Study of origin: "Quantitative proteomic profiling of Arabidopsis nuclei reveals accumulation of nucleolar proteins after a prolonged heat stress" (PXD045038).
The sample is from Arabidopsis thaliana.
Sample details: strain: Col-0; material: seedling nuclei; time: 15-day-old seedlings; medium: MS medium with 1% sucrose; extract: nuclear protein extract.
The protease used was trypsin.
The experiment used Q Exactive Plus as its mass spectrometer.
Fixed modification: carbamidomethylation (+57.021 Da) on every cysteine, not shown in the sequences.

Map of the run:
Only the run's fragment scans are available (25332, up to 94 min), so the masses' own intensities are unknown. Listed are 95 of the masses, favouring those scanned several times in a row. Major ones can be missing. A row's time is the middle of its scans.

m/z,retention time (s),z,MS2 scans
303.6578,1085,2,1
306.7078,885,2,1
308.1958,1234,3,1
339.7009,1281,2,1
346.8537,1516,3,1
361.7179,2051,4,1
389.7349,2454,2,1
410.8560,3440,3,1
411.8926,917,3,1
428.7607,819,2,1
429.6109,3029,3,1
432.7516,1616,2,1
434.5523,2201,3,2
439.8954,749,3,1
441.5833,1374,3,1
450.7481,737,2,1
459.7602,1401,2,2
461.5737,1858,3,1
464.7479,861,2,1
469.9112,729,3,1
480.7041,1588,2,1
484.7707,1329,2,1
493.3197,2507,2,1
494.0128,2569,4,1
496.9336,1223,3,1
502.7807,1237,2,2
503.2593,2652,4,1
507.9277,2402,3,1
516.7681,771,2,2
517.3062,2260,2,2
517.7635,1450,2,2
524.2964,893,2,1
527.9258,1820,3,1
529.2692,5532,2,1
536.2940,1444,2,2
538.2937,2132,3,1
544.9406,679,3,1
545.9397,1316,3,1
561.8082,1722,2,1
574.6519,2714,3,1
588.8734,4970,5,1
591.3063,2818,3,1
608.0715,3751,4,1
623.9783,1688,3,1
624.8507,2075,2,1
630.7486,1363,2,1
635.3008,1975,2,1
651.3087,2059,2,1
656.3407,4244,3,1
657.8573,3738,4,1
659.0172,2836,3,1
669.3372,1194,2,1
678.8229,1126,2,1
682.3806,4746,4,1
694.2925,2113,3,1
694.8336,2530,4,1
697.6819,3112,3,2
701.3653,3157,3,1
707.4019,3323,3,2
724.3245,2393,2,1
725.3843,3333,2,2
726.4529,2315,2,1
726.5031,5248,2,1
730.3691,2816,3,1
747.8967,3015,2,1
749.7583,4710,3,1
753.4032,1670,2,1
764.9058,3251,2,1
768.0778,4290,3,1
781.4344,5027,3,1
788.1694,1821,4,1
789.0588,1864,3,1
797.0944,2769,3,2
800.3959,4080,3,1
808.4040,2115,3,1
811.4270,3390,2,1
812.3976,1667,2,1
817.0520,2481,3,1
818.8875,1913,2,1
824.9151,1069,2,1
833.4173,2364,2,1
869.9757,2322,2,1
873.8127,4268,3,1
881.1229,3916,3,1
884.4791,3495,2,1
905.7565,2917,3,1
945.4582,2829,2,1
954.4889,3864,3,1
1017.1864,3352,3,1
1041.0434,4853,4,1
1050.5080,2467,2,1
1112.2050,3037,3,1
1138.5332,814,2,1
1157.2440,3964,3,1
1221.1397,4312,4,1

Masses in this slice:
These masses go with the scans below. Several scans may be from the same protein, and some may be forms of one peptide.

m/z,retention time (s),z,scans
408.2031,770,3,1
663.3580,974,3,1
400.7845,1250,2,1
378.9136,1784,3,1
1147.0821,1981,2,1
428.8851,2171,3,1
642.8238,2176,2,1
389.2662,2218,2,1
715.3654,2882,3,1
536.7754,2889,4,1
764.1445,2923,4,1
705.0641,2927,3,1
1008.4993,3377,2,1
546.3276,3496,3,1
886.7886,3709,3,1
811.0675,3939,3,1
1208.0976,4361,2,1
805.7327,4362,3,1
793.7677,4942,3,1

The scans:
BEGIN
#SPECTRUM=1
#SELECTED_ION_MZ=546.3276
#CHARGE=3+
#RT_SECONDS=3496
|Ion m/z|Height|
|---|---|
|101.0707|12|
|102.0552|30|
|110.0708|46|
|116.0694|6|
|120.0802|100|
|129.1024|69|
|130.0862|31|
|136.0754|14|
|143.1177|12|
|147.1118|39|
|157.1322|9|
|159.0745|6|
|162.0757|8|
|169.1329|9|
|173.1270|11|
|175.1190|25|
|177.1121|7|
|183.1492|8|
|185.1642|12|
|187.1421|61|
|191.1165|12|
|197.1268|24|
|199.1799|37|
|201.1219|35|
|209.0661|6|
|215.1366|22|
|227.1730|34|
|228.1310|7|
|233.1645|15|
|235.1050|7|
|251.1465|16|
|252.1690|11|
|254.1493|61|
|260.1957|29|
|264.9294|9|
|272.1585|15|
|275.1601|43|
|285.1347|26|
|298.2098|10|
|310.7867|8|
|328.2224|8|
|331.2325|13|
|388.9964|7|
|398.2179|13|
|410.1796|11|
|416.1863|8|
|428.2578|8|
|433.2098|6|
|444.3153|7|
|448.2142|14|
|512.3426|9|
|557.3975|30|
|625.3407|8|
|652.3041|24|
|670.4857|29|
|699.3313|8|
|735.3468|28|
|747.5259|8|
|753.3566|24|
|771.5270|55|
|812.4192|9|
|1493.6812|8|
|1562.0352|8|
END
Peptide candidates:
* GQHSLETITLLLALK: 0.99
Peak assignments:
101.0707,Imm-Q
102.0552,Imm-E
110.0708,Imm-H
129.1024,y(1)-H2O
130.0862,y(1)-NH3
147.1118,y(1)
162.0757,b(3)++
260.1957,y(2)
298.2098,internal-LLA
328.2224,internal-ITL
331.2325,y(3)
410.1796,b(4)
444.3153,y(4)
557.3975,y(5)
652.3041,b(6)
670.4857,y(6)
735.3468,b(7)-H2O
753.3566,b(7)
771.5270,y(7)

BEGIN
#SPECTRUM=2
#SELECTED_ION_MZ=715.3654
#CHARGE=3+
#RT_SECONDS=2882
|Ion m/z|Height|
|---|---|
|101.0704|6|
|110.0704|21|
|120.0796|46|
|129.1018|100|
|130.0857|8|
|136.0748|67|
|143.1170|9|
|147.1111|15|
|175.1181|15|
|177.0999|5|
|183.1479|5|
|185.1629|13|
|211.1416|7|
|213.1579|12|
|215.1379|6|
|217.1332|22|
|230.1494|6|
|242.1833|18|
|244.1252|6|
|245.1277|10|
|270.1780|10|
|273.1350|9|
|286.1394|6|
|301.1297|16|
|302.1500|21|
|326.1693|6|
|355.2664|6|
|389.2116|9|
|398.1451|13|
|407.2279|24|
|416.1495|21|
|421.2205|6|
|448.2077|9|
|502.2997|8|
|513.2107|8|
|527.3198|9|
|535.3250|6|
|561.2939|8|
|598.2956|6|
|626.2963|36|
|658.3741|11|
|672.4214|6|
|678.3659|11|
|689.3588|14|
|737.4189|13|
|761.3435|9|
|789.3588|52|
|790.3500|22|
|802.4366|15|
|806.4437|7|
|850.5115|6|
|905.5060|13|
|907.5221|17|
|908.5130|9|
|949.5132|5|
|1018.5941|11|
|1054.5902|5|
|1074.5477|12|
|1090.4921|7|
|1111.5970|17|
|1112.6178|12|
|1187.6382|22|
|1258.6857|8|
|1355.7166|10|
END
Peptide candidates:
* HYDPLYPFGFGLTTKPYK: 0.99
Peak assignments:
110.0704,Imm-H
120.0796,Imm-F
129.1018,y(1)-H2O
130.0857,y(1)-NH3
136.0748,Imm-Y
147.1111,y(1)
183.1479,internal-PL-CO
211.1416,internal-PL
215.1379,internal-LT
217.1332,internal-PF-CO
230.1494,internal-TK
245.1277,internal-PF
273.1350,a(2)
301.1297,b(2)
302.1500,internal-PFG
326.1693,internal-DPL
398.1451,b(3)-H2O
407.2279,y(3)
416.1495,b(3)
513.2107,b(4)
535.3250,y(4)
598.2956,a(5)
626.2963,b(5)
678.3659,y(12)++
737.4189,y(6)
789.3588,b(6)
850.5115,y(7)
907.5221,y(8)
1054.5902,y(9)
1090.4921,b(9)
1111.5970,y(10)
1258.6857,y(11)
1355.7166,y(12)
Likely co-fragmented peptide: IKLGDVMGILNQK (2+, m/z 714.91): b(2) 242.1833, b(3) 355.2664, y(3) 389.2116, y(4) 502.2997, b(5) 527.3198, y(11) 1187.6382

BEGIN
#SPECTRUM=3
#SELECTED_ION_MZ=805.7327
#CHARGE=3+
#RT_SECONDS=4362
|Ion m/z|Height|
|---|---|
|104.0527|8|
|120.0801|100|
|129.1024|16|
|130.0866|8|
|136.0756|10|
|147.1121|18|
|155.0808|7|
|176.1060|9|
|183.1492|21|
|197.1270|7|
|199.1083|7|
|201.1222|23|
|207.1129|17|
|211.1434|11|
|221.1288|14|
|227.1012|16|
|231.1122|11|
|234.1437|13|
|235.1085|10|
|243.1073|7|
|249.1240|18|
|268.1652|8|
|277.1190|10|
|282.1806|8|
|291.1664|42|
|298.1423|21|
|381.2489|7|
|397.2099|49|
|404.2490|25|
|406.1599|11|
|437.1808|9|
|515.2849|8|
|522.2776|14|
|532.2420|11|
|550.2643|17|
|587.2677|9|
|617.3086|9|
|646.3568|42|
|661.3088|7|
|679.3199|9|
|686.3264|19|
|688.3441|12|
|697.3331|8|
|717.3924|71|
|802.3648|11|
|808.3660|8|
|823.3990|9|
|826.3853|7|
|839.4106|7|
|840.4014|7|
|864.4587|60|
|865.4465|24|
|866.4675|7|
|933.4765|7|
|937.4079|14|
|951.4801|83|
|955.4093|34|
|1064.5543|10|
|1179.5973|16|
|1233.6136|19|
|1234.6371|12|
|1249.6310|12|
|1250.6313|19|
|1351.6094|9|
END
Peptide candidates:
* FTMGLFEEPLADLSFANQLGSK: 0.99
Peak assignments:
104.0527,Imm-M
120.0801,Imm-F
129.1024,y(1)-H2O
130.0866,y(1)-NH3
147.1121,y(1)
183.1492,internal-PL-CO
199.1083,internal-EP-CO
201.1222,internal-LS
207.1129,internal-SF-CO
211.1434,internal-PL
221.1288,a(2)
227.1012,internal-EP
231.1122,b(2)-H2O
234.1437,y(2)
235.1085,internal-SF
243.1073,internal-NQ
249.1240,b(2)
277.1190,internal-FE
282.1806,internal-PLA
291.1664,y(3)
404.2490,y(4)
406.1599,internal-FEE
437.1808,b(4)
515.2849,y(5)-NH3
550.2643,b(5)
617.3086,y(12)-NH3++
646.3568,y(6)
679.3199,b(6)-H2O
697.3331,b(6)
717.3924,y(7)
808.3660,b(7)-H2O
826.3853,b(7)
864.4587,y(8)
933.4765,y(17)++
937.4079,b(8)-H2O
951.4801,y(9)
955.4093,b(8)
1064.5543,y(10)
1179.5973,y(11)
1233.6136,y(12)-NH3
1250.6313,y(12)
1351.6094,b(12)

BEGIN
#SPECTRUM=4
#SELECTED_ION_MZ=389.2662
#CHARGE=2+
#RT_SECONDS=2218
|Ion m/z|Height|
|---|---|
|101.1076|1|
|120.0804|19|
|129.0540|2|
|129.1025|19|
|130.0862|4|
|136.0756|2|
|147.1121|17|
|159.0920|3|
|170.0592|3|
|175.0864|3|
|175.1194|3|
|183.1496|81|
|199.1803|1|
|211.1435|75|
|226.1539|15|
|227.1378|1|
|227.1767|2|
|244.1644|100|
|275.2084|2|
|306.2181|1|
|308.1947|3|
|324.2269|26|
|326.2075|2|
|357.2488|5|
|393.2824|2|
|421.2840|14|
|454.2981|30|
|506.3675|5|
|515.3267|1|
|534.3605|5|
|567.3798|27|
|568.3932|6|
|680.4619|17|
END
Peptide candidates:
* PLLPLPK: 0.99
Peak assignments:
101.1076,Imm-K
129.1025,y(1)-H2O
130.0862,y(1)-NH3
147.1121,y(1)
183.1496,a(2)
211.1435,b(2)
226.1539,y(2)-H2O
227.1378,y(2)-NH3
244.1644,y(2)
306.2181,b(3)-H2O
308.1947,internal-PLP
324.2269,b(3)
357.2488,y(3)
393.2824,a(4)
421.2840,b(4)
454.2981,y(4)
506.3675,a(5)
534.3605,b(5)
567.3798,y(5)
680.4619,y(6)

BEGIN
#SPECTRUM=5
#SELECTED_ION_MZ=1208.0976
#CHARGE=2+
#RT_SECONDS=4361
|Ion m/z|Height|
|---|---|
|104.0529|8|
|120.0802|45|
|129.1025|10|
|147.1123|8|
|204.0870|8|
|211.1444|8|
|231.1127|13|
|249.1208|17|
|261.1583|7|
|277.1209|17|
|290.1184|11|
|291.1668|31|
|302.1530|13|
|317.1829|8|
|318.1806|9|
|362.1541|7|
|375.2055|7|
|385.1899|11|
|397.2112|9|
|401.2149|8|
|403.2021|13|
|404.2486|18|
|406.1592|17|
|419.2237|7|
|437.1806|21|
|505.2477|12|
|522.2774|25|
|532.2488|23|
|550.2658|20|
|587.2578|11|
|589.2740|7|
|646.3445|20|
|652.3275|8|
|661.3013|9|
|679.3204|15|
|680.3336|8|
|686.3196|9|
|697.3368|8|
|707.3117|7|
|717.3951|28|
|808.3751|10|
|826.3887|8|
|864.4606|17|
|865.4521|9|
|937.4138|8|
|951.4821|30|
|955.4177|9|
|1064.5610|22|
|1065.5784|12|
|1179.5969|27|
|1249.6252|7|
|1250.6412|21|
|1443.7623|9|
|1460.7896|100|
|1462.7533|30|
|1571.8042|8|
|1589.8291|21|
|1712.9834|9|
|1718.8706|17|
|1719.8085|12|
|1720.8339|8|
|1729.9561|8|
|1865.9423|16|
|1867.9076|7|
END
The same neutral mass as scan 3, in a different charge state and at about the same time. Shared peaks include that scan's y(4), y(6), y(7), y(8), y(9), y(10), y(11) and y(12).
Peptide candidates:
* FTMGLFEEPLADLSFANQLGSK: 0.99
Peak assignments:
104.0529,Imm-M
120.0802,Imm-F
129.1025,y(1)-H2O
147.1123,y(1)
211.1444,internal-PL
231.1127,b(2)-H2O
249.1208,b(2)
261.1583,internal-LF
290.1184,internal-TMG
291.1668,y(3)
302.1530,internal-MGL
318.1806,internal-GLF
362.1541,b(3)-H2O
403.2021,internal-TMGL
404.2486,y(4)
406.1592,internal-FEE
437.1806,b(4)
522.2774,a(5)
532.2488,b(5)-H2O
550.2658,b(5)
646.3445,y(6)
679.3204,b(6)-H2O
697.3368,b(6)
717.3951,y(7)
808.3751,b(7)-H2O
826.3887,b(7)
864.4606,y(8)
937.4138,b(8)-H2O
951.4821,y(9)
955.4177,b(8)
1064.5610,y(10)
1179.5969,y(11)
1250.6412,y(12)
1443.7623,y(14)-NH3
1460.7896,y(14)
1571.8042,y(15)-H2O
1589.8291,y(15)
1718.8706,y(16)
1865.9423,y(17)

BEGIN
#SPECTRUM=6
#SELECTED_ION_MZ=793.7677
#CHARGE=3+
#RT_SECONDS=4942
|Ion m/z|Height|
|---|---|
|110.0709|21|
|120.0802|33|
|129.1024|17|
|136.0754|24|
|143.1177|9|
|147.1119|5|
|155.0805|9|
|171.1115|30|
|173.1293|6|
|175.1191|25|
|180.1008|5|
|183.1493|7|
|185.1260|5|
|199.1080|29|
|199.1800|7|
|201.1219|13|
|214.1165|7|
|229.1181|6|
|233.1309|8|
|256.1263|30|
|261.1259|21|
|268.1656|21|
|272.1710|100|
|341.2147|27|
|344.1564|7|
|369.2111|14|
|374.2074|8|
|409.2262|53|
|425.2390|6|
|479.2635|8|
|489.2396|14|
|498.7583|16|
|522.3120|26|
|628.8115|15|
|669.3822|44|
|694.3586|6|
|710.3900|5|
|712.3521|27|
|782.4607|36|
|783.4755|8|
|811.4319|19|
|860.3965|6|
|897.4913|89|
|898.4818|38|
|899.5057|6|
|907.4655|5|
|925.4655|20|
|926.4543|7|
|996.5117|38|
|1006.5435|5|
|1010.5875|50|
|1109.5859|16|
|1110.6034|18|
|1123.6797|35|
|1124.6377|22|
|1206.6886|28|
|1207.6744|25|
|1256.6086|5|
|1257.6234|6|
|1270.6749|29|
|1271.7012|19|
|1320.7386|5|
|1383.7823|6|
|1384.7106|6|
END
Peptide candidates:
* TPGLGASGAVNAIM(ox)LLDIFLHPR: 0.98
Peak assignments:
110.0709,Imm-H
120.0802,Imm-F
155.0805,internal-PG
171.1115,a(2)
175.1191,y(1)
185.1260,internal-AI
199.1080,b(2)
201.1219,internal-LD-CO
214.1165,internal-VN
229.1181,internal-LD
233.1309,internal-IM(ox)-CO
256.1263,b(3)
261.1259,internal-IM(ox)
268.1656,internal-PGL
272.1710,y(2)
341.2147,a(4)
369.2111,b(4)
374.2074,internal-IM(ox)L
409.2262,y(3)
479.2635,b(6)-H2O
522.3120,y(4)
669.3822,y(5)
694.3586,b(9)-H2O
712.3521,b(9)
782.4607,y(6)
811.4319,b(10)
897.4913,y(7)
898.4818,y(16)++
907.4655,b(11)-H2O
925.4655,b(11)
996.5117,b(12)
1010.5875,y(8)
1109.5859,b(13)
1123.6797,y(9)
1206.6886,y(10)-CH4SO
1256.6086,b(14)
1270.6749,y(10)
1383.7823,y(11)

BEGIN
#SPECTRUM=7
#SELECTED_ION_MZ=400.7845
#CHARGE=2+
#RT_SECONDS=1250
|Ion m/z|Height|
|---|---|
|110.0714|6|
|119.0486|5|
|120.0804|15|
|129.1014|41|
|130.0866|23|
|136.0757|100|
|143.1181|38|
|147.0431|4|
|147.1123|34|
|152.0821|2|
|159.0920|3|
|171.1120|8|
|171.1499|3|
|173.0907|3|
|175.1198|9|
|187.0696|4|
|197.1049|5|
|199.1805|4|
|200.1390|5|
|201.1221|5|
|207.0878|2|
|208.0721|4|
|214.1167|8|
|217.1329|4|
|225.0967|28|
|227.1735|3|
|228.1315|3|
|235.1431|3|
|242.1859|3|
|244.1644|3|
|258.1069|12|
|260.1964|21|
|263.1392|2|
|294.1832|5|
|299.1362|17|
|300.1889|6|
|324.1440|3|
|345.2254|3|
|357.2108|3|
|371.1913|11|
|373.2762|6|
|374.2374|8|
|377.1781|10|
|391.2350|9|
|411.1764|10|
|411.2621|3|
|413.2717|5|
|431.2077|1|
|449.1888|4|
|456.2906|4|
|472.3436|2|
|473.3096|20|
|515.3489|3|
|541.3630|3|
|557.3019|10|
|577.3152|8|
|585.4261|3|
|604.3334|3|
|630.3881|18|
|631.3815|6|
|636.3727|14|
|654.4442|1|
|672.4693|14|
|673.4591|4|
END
Peptide candidates:
* KSLVLLK: 0.99
Peak assignments:
129.1014,y(1)-H2O
130.0866,y(1)-NH3
147.1123,y(1)
260.1964,y(2)
373.2762,y(3)
411.2621,b(4)-NH3
472.3436,y(4)
541.3630,b(5)
585.4261,y(5)
654.4442,b(6)
672.4693,y(6)

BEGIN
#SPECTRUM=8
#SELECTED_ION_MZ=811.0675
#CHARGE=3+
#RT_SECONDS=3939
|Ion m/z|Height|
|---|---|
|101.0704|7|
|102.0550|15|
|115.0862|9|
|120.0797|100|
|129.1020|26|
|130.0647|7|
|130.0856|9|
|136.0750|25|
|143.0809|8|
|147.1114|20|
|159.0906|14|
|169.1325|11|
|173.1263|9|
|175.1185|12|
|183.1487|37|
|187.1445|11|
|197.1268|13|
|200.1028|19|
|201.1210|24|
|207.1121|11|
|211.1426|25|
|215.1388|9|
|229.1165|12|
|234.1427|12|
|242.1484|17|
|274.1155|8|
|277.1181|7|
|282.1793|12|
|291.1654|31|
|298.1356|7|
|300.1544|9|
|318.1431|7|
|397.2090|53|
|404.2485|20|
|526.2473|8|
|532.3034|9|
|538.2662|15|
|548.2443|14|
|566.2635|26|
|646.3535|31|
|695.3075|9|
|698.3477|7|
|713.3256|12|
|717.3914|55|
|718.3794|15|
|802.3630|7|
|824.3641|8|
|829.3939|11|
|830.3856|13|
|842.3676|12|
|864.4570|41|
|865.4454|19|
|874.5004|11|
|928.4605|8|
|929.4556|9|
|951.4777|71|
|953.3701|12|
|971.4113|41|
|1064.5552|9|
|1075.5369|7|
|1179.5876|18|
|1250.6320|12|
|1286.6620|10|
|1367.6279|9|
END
Relative to scan 5, this peptide measures about 16.00 Da heavier. The peaks in common include that scan's y(4), y(6), y(7), y(8), y(9), y(10), y(11) and y(12). Shifted by that mass: that scan's b(5) to 566.2635, b(6) to 713.3256, b(8) to 971.4113.
Peptide candidates:
* FTM(ox)GLFEEPLADLSFANQLGSK: 0.99
Peak assignments:
101.0704,Imm-Q
102.0550,Imm-E
120.0797,Imm-F
129.1020,y(1)-H2O
130.0856,y(1)-NH3
147.1114,y(1)
173.1263,internal-LS-CO
183.1487,internal-PL-CO
201.1210,internal-LS
211.1426,internal-PL
229.1165,internal-DL
234.1427,y(2)
242.1484,internal-QL
277.1181,internal-FE
282.1793,internal-PLA
291.1654,y(3)
300.1544,internal-LAD
318.1431,internal-M(ox)GL
404.2485,y(4)
532.3034,y(5)
538.2662,a(5)
548.2443,b(5)-H2O
566.2635,b(5)
646.3535,y(6)
695.3075,b(6)-H2O
713.3256,b(6)
717.3914,y(7)
824.3641,b(7)-H2O
842.3676,b(7)
864.4570,y(8)
951.4777,y(9)
971.4113,b(8)
1064.5552,y(10)
1179.5876,y(11)
1250.6320,y(12)
1367.6279,b(12)

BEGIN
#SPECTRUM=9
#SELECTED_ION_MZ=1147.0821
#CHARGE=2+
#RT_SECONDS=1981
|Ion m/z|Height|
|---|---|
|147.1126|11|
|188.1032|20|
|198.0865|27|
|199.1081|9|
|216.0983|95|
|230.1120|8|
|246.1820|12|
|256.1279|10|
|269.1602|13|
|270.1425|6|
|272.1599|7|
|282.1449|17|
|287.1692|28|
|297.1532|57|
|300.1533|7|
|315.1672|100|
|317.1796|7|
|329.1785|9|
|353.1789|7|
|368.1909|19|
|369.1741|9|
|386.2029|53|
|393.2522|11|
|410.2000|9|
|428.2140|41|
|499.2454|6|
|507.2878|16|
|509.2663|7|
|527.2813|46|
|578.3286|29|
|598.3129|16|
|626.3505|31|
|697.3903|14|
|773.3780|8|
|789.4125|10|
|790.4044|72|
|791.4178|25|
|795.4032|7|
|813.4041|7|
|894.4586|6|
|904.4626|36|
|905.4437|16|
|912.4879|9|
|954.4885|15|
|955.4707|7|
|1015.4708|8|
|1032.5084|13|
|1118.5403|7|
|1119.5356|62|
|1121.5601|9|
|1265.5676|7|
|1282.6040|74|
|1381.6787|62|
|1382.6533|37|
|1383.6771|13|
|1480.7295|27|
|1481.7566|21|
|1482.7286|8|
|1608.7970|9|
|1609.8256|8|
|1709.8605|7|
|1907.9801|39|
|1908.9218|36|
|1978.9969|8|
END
Peptide candidates:
* NTVAPTTQVVYSQNPDANFVK: 0.99
Peak assignments:
147.1126,y(1)
188.1032,a(2)
198.0865,b(2)-H2O
199.1081,internal-PT
216.0983,b(2)
230.1120,internal-TQ
246.1820,y(2)
270.1425,internal-APT
272.1599,internal-TVA
282.1449,internal-PTT-H2O
287.1692,a(3)
297.1532,b(3)-H2O
300.1533,internal-PTT
315.1672,b(3)
368.1909,b(4)-H2O
369.1741,b(4)-NH3
386.2029,b(4)
393.2522,y(3)
428.2140,internal-PTTQ
507.2878,y(4)
527.2813,internal-PTTQV
578.3286,y(5)
626.3505,internal-PTTQVV
773.3780,y(7)-NH3
790.4044,y(7)
795.4032,b(8)-H2O
813.4041,b(8)
894.4586,b(9)-H2O
904.4626,y(8)
912.4879,b(9)
954.4885,y(17)++
1015.4708,y(9)-NH3
1032.5084,y(9)
1119.5356,y(10)
1265.5676,y(11)-NH3
1282.6040,y(11)
1381.6787,y(12)
1480.7295,y(13)
1608.7970,y(14)
1709.8605,y(15)
1907.9801,y(17)
1978.9969,y(18)

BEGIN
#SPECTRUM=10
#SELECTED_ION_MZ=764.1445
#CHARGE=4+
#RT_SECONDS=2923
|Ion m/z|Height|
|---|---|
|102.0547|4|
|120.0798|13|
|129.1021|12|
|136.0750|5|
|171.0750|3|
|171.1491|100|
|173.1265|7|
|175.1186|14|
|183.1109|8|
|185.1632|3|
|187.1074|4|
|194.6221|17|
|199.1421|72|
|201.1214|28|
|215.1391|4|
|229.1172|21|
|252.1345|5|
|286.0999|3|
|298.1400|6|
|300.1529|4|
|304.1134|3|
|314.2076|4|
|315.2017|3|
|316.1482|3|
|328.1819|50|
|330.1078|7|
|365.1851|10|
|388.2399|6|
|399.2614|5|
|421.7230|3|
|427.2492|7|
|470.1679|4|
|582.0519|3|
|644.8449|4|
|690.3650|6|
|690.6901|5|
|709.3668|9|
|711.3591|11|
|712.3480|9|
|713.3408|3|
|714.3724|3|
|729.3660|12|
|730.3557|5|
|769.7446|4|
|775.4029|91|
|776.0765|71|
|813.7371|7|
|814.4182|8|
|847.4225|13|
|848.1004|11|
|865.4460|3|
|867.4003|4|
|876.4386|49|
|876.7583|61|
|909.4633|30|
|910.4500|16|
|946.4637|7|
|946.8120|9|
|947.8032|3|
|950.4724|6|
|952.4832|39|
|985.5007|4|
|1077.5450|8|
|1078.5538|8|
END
Peptide candidates:
* VVEVSTDPSAPSRPVDELFSVIPEDGRR: 0.99
Peak assignments:
102.0547,Imm-E
120.0798,Imm-F
171.1491,a(2)
175.1186,y(1)
187.1074,internal-VS
194.6221,y(3)++
199.1421,b(2)
201.1214,internal-VE-CO
229.1172,internal-VE
252.1345,y(4)++
286.0999,internal-STD-H2O
298.1400,internal-EVS-H2O
304.1134,internal-STD
316.1482,internal-EVS
328.1819,b(3)
365.1851,y(6)++
388.2399,y(3)
421.7230,y(7)++
427.2492,b(4)
644.8449,y(11)++
690.3650,y(18)+++
709.3668,y(12)++
711.3591,y(6)-H2O
712.3480,b(7)-H2O
729.3660,y(6)
730.3557,b(7)
775.4029,y(21)+++
813.7371,y(22)+++
847.4225,y(23)+++
876.4386,y(24)+++
909.4633,y(25)+++
952.4832,y(26)+++
985.5007,b(10)

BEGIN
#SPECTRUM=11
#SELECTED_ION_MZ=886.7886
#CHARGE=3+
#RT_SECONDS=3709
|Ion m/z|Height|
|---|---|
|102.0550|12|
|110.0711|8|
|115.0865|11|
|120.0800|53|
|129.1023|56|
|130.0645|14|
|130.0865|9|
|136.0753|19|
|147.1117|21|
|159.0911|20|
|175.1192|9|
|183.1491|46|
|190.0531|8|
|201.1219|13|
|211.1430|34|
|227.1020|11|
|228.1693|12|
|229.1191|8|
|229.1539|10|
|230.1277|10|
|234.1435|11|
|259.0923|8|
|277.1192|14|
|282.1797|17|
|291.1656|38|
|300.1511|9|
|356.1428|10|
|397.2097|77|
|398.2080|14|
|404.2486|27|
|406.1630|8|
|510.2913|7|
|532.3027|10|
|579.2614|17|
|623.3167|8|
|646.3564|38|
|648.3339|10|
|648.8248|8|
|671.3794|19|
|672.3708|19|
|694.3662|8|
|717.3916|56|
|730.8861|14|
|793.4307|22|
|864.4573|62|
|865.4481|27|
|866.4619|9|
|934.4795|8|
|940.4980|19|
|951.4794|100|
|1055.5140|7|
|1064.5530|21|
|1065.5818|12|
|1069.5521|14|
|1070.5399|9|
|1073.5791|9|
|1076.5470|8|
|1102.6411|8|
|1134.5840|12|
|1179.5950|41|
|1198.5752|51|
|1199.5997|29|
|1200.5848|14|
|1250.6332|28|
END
Against scan 8, the neutral mass is about 227.16 Da heavier. Recurring here: that scan's y(5), y(6), y(7), y(8), y(9), y(10), y(11) and y(12). Moved by the same mass: that scan's b(5) to 793.4307 (b(7) here), b(6) to 940.4980 (b(8) here), b(7) to 1069.5521 (b(9) here), b(8) to 1198.5752 (b(10) here).
Peptide candidates:
* VKFTM(ox)GLFEEPLADLSFANQLGSK: 0.99
Peak assignments:
102.0550,Imm-E
120.0800,Imm-F
129.1023,y(1)-H2O
130.0865,y(1)-NH3
147.1117,y(1)
201.1219,internal-LS
211.1430,b(2)-NH3
227.1020,internal-EP
228.1693,b(2)
229.1191,internal-DL
234.1435,y(2)
259.0923,internal-EE
277.1192,internal-FE
282.1797,internal-PLA
291.1656,y(3)
356.1428,internal-EEP
397.2097,b(7)++
404.2486,y(4)
510.2913,internal-PLADL
532.3027,y(5)
623.3167,b(5)
646.3564,y(6)
717.3916,y(7)
730.8861,y(14)++
793.4307,b(7)
864.4573,y(8)
865.4481,parent-CH4SO+++
934.4795,y(9)-NH3
940.4980,b(8)
951.4794,y(9)
1055.5140,b(19)-NH3++
1064.5530,y(10)
1069.5521,b(9)
1134.5840,b(10)-CH4SO
1179.5950,y(11)
1198.5752,b(10)
1250.6332,y(12)

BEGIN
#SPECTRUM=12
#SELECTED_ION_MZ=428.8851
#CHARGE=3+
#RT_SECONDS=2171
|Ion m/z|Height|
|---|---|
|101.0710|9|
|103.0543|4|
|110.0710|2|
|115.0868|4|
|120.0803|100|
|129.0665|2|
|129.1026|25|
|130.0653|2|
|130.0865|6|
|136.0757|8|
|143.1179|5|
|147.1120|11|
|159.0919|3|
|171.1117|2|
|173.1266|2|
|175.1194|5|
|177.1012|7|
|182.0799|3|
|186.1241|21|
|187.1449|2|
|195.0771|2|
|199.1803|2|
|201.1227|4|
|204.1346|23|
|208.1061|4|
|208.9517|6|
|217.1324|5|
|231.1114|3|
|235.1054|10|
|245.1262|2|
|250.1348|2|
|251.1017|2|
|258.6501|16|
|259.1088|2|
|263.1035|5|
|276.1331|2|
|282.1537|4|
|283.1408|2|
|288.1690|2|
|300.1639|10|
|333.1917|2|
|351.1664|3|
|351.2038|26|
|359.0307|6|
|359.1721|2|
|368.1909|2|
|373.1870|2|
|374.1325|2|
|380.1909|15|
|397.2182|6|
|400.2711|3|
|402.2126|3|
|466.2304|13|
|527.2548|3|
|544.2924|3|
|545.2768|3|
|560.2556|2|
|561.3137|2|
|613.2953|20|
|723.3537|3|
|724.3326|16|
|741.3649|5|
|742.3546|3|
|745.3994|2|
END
Peptide candidates:
* GKNPFQFDFGK: 0.99
Peak assignments:
101.0710,Imm-Q
120.0803,Imm-F
129.1026,y(1)-H2O
130.0865,y(1)-NH3
147.1120,y(1)
186.1241,b(2)
204.1346,y(2)
263.1035,internal-FD
276.1331,internal-FQ
282.1537,b(3)-H2O
283.1408,b(3)-NH3
300.1639,b(3)
333.1917,y(3)-H2O
351.2038,y(3)
359.1721,internal-NPF
373.1870,internal-PFQ
380.1909,b(4)-NH3
397.2182,b(4)
466.2304,y(4)
527.2548,b(5)-NH3
544.2924,b(5)
613.2953,y(5)
723.3537,y(6)-H2O
724.3326,y(6)-NH3
741.3649,y(6)

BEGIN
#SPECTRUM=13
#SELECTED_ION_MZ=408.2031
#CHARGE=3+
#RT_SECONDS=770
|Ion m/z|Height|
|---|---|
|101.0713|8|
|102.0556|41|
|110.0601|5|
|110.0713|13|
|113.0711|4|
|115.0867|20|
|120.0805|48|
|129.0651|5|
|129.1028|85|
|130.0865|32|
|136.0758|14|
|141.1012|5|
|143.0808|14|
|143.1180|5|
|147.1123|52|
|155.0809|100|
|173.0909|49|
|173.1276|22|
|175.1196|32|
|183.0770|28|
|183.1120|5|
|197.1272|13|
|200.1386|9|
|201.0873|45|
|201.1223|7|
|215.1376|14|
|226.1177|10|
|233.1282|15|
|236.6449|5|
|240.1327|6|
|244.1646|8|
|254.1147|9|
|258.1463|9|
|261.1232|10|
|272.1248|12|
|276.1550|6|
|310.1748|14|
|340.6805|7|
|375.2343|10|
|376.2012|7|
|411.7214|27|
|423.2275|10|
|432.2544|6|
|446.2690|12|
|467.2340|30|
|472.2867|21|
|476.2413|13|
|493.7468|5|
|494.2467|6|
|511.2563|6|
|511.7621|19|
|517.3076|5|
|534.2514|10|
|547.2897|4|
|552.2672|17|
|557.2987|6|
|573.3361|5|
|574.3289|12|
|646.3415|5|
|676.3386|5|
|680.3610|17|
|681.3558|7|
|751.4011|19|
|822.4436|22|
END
Peptide candidates:
* EAAEAAKEFEK: 0.99
Peak assignments:
102.0556,a(1)
115.0867,internal-AA-CO
120.0805,Imm-F
129.1028,y(1)-H2O
130.0865,y(1)-NH3
143.0808,internal-AA
147.1123,y(1)
173.0909,a(2)
183.0770,b(2)-H2O
200.1386,internal-AK
201.0873,b(2)
254.1147,b(3)-H2O
258.1463,y(2)-H2O
272.1248,b(3)
276.1550,y(2)
340.6805,y(5)++
376.2012,y(6)++
411.7214,y(7)++
423.2275,y(3)
467.2340,y(8)-H2O++
476.2413,y(8)++
511.7621,y(9)++
534.2514,y(4)-H2O
547.2897,y(10)++
552.2672,y(4)
680.3610,y(5)
751.4011,y(6)
822.4436,y(7)

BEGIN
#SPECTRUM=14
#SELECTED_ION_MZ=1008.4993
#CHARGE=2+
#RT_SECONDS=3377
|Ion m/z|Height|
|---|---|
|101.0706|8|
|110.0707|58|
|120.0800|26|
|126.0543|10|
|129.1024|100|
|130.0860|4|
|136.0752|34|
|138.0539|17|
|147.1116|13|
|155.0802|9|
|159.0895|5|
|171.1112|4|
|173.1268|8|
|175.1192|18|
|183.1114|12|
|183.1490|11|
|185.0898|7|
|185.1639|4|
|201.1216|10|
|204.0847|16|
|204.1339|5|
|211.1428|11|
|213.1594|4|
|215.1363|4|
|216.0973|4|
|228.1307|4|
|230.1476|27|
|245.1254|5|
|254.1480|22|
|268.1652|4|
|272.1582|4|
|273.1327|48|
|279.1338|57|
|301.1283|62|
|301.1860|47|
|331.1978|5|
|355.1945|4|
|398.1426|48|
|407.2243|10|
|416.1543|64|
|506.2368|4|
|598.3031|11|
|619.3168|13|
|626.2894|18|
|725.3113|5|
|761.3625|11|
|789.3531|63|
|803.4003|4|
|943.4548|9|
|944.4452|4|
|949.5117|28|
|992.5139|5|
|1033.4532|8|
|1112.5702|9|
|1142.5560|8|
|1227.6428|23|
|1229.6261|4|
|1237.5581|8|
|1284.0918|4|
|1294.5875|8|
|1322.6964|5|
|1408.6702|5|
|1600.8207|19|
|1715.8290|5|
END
Relative to scan 2, this peptide measures about 128.09 Da lighter. Shared peaks include scan 2's b(2), b(3), b(5) and b(6). Shifted by that mass: that scan's y(3) to 279.1338 (y(2) here), y(4) to 407.2243 (y(3) here), y(12) to 1227.6428 (y(11) here).
Peptide candidates:
* HYDPLYPFGFGLTTKPY: 0.99
Peak assignments:
110.0707,Imm-H
120.0800,Imm-F
136.0752,Imm-Y
171.1112,internal-GL
183.1490,internal-PL-CO
211.1428,internal-PL
215.1363,internal-LT
230.1476,internal-TK
245.1254,internal-PF
254.1480,internal-GLT-H2O
272.1582,internal-GLT
273.1327,a(2)
279.1338,y(2)
301.1283,b(2)
331.1978,internal-TTK
398.1426,b(3)-H2O
407.2243,y(3)
416.1543,b(3)
506.2368,internal-PFGFG
619.3168,internal-PFGFGL
626.2894,b(5)
761.3625,a(6)
789.3531,b(6)
1112.5702,y(10)-H2O
1227.6428,y(11)
1237.5581,b(10)
1294.5875,b(11)
1600.8207,y(14)

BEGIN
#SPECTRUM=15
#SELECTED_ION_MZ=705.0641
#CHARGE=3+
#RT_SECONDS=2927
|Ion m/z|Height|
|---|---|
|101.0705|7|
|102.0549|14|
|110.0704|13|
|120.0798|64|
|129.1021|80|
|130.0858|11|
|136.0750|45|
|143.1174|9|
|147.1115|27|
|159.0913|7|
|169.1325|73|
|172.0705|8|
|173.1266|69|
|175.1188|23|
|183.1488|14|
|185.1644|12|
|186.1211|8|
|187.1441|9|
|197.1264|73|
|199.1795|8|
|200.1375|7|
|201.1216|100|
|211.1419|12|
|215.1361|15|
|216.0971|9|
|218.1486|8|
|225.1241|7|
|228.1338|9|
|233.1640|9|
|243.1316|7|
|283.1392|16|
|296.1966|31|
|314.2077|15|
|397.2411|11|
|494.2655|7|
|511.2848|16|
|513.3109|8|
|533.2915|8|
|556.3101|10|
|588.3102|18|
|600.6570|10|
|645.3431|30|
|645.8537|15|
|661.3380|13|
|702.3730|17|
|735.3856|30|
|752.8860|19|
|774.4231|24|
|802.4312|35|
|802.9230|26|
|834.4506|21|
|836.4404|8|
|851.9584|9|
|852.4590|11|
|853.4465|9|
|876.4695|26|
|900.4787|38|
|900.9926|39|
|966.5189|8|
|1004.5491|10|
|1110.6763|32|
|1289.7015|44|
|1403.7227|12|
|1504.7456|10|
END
Peptide candidates:
* SLIPVVTNPSTGLVFGNNRK: 0.99
Peak assignments:
120.0798,Imm-F
129.1021,y(1)-H2O
130.0858,y(1)-NH3
147.1115,y(1)
169.1325,internal-PV-CO
172.0705,internal-GN
173.1266,a(2)
183.1488,internal-IP-CO
197.1264,internal-PV
201.1216,b(2)
211.1419,internal-IP
216.0971,internal-TN
296.1966,b(3)-H2O
314.2077,b(3)
397.2411,internal-PVVT
494.2655,y(9)-NH3++
511.2848,internal-PVVTN
588.3102,y(5)
600.6570,y(17)+++
645.3431,y(12)++
702.3730,y(13)++
735.3856,y(6)
752.8860,y(14)++
802.4312,y(15)++
834.4506,y(7)
851.9584,y(16)++
852.4590,y(16)++ M+1
900.4787,y(17)++
1004.5491,y(9)
1289.7015,y(12)
1403.7227,y(13)
1504.7456,y(14)

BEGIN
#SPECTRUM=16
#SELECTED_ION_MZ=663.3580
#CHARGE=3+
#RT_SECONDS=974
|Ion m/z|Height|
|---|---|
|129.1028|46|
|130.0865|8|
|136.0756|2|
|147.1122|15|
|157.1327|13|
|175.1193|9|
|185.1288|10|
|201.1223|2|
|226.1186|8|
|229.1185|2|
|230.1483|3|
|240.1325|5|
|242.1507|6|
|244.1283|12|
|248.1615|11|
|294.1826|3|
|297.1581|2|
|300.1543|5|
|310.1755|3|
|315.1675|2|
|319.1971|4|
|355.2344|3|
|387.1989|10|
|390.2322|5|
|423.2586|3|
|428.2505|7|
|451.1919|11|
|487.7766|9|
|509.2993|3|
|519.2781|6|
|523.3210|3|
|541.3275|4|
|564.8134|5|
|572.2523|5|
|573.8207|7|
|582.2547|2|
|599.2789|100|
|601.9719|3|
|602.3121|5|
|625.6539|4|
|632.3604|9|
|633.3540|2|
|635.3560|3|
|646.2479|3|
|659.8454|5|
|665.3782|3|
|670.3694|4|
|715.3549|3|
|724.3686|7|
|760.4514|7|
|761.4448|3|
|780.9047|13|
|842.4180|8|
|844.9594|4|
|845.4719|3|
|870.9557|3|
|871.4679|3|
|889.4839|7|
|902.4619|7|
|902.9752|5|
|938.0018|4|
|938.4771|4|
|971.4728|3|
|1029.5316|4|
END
Peptide candidates:
* SLGLGSSFKTKYSELGSVK: 0.90
Peak assignments:
129.1028,y(1)-H2O
130.0865,y(1)-NH3
136.0756,Imm-Y
147.1122,y(1)
201.1223,b(2)
230.1483,a(3)
240.1325,b(3)-H2O
390.2322,y(4)
428.2505,b(5)
602.3121,b(7)
632.3604,y(6)
780.9047,y(14)++

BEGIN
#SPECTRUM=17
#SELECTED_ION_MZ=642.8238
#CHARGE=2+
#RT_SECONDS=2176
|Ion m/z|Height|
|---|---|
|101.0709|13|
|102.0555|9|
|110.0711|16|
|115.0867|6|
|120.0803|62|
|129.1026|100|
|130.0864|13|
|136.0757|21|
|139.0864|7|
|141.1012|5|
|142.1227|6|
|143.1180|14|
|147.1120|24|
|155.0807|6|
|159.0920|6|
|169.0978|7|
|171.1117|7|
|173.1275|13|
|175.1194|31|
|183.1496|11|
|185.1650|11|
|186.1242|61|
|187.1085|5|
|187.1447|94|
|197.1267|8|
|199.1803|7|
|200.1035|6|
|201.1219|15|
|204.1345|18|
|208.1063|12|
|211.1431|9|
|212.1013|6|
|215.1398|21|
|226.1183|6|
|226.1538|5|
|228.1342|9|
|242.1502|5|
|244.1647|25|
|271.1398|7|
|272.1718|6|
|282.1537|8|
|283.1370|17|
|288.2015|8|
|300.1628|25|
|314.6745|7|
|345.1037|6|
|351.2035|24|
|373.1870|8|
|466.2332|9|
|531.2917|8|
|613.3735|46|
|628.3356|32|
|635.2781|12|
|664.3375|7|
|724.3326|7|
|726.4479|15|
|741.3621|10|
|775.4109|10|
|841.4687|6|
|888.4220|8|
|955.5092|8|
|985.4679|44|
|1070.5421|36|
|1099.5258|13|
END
Same neutral mass as scan 12, in a different charge state and at about the same time. Recurring here: scan 12's b(2), b(3), y(1), y(2), y(3), y(4) and y(6).
Peptide candidates:
* GKNPFQFDFGK: 0.99
Peak assignments:
101.0709,Imm-Q
120.0803,Imm-F
129.1026,y(1)-H2O
130.0864,y(1)-NH3
147.1120,y(1)
169.0978,b(2)-NH3
186.1242,b(2)
187.1085,y(2)-NH3
204.1345,y(2)
272.1718,a(3)
282.1537,b(3)-H2O
283.1370,b(3)-NH3
300.1628,b(3)
351.2035,y(3)
373.1870,internal-PFQ
466.2332,y(4)
724.3326,y(6)-NH3
741.3621,y(6)
888.4220,y(7)
985.4679,y(8)
1099.5258,y(9)

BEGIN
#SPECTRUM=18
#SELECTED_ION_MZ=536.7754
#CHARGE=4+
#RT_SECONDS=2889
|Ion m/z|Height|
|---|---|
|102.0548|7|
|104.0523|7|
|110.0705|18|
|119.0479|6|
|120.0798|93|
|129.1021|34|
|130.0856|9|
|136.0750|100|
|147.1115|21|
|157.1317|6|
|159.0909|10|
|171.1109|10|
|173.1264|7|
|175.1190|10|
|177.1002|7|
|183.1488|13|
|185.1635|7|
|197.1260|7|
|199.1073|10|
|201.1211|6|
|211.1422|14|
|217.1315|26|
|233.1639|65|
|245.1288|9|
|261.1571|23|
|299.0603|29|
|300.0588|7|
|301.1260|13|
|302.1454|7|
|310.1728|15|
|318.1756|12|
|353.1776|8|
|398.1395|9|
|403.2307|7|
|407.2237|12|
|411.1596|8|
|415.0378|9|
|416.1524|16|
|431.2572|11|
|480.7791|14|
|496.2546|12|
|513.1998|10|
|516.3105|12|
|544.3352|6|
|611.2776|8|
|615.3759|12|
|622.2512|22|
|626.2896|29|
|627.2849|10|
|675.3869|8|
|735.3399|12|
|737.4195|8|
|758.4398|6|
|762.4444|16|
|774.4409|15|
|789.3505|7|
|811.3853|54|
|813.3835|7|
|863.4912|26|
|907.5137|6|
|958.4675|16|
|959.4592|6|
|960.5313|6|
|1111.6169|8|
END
Same neutral mass as scan 2, at another charge and at about the same time. Recurring here: that scan's b(4), b(5), b(6), y(1), y(3), y(6), y(8) and y(10).
Peptide candidates:
* HYDPLYPFGFGLTTKPYK: 0.99
Peak assignments:
110.0705,Imm-H
120.0798,Imm-F
129.1021,y(1)-H2O
130.0856,y(1)-NH3
136.0750,Imm-Y
147.1115,y(1)
301.1260,b(2)
302.1454,internal-PFG
310.1728,y(2)
318.1756,internal-FGL
398.1395,b(3)-H2O
407.2237,y(3)
416.1524,b(3)
513.1998,b(4)
626.2896,b(5)
737.4195,y(6)
789.3505,b(6)
907.5137,y(8)
1111.6169,y(10)

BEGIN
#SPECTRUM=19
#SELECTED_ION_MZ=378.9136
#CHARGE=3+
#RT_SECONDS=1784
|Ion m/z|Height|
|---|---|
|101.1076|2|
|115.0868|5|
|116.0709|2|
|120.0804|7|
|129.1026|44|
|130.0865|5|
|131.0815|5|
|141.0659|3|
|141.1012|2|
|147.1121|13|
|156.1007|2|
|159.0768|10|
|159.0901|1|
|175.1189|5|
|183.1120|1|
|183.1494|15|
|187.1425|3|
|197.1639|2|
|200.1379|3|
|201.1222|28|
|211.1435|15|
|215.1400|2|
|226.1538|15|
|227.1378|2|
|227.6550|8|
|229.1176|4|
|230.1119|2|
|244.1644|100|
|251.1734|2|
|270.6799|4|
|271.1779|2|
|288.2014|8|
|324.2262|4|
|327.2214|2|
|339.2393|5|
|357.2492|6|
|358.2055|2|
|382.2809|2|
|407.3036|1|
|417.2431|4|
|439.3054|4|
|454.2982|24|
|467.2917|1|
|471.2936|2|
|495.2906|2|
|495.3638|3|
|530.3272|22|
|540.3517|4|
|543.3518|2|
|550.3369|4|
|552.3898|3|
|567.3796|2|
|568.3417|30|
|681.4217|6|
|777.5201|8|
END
Against scan 4, the neutral mass is about 357.20 Da heavier. Shared peaks include that scan's y(1), y(2), y(3), y(4) and y(5). Moved by the same mass: scan 4's b(2) to 568.3417 (b(6) here), b(3) to 681.4217 (b(7) here).
Peptide candidates:
* TGAKPLLPLPK: 0.99
Peak assignments:
101.1076,Imm-K
129.1026,y(1)-H2O
130.0865,y(1)-NH3
131.0815,a(2)
141.0659,b(2)-H2O
147.1121,y(1)
159.0768,b(2)
183.1494,internal-PL-CO
200.1379,internal-AK
211.1435,internal-PL
226.1538,y(2)-H2O
227.1378,y(2)-NH3
227.6550,y(4)++
230.1119,b(3)
244.1644,y(2)
324.2262,internal-PLL
339.2393,y(3)-H2O
357.2492,y(3)
358.2055,b(4)
454.2982,y(4)
550.3369,b(6)-H2O
567.3796,y(5)
568.3417,b(6)
681.4217,b(7)
777.5201,y(7)

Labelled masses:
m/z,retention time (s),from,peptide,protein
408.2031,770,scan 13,EAAEAAKEFEK,PTAC16
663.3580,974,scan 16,SLGLGSSFKTKYSELGSVK,RP1
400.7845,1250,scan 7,KSLVLLK,BGLC1 (or a close relative)
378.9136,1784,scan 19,TGAKPLLPLPK,BGLC1
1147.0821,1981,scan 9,NTVAPTTQVVYSQNPDANFVK,BGLC1
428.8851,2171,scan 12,GKNPFQFDFGK,PTAC16
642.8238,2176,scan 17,GKNPFQFDFGK,PTAC16
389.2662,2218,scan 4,PLLPLPK,BGLC1
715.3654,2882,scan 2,HYDPLYPFGFGLTTKPYK,BGLC1
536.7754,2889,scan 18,HYDPLYPFGFGLTTKPYK,BGLC1
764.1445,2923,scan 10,VVEVSTDPSAPSRPVDELFSVIPEDGRR,PTAC16
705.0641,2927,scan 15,SLIPVVTNPSTGLVFGNNRK,PTAC16
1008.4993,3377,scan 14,HYDPLYPFGFGLTTKPY,BGLC1
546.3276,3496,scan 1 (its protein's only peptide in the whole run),GQHSLETITLLLALK,BSL1 (or a close relative) (rests on one peptide)
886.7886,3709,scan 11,VKFTM(ox)GLFEEPLADLSFANQLGSK,BGLC1
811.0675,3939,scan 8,FTM(ox)GLFEEPLADLSFANQLGSK,BGLC1
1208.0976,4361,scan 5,FTMGLFEEPLADLSFANQLGSK,BGLC1
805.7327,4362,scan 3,FTMGLFEEPLADLSFANQLGSK,BGLC1
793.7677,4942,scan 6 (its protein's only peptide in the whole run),TPGLGASGAVNAIM(ox)LLDIFLHPR,RBL12 (rests on one peptide)

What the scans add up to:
- Scans 2, 3, 4, 5, 7, 8, 9, 11, 14, 18 and 19: 8 peptides of Glycosyl hydrolase family protein (BGLC1, A0A1P8BG25). These scans cover residues 450-473, 485-491, 495-505, 551-571 and 684-701 of its 702 residues. 1 of the peptides could also come from a close relative.
- Scans 10, 12, 13, 15 and 17: 4 peptides of Protein PLASTID TRANSCRIPTIONALLY ACTIVE 16, chloroplastic (PTAC16, Q9STF2). These scans cover residues 53-63, 69-88, 319-346 and 371-381 of its 510 residues.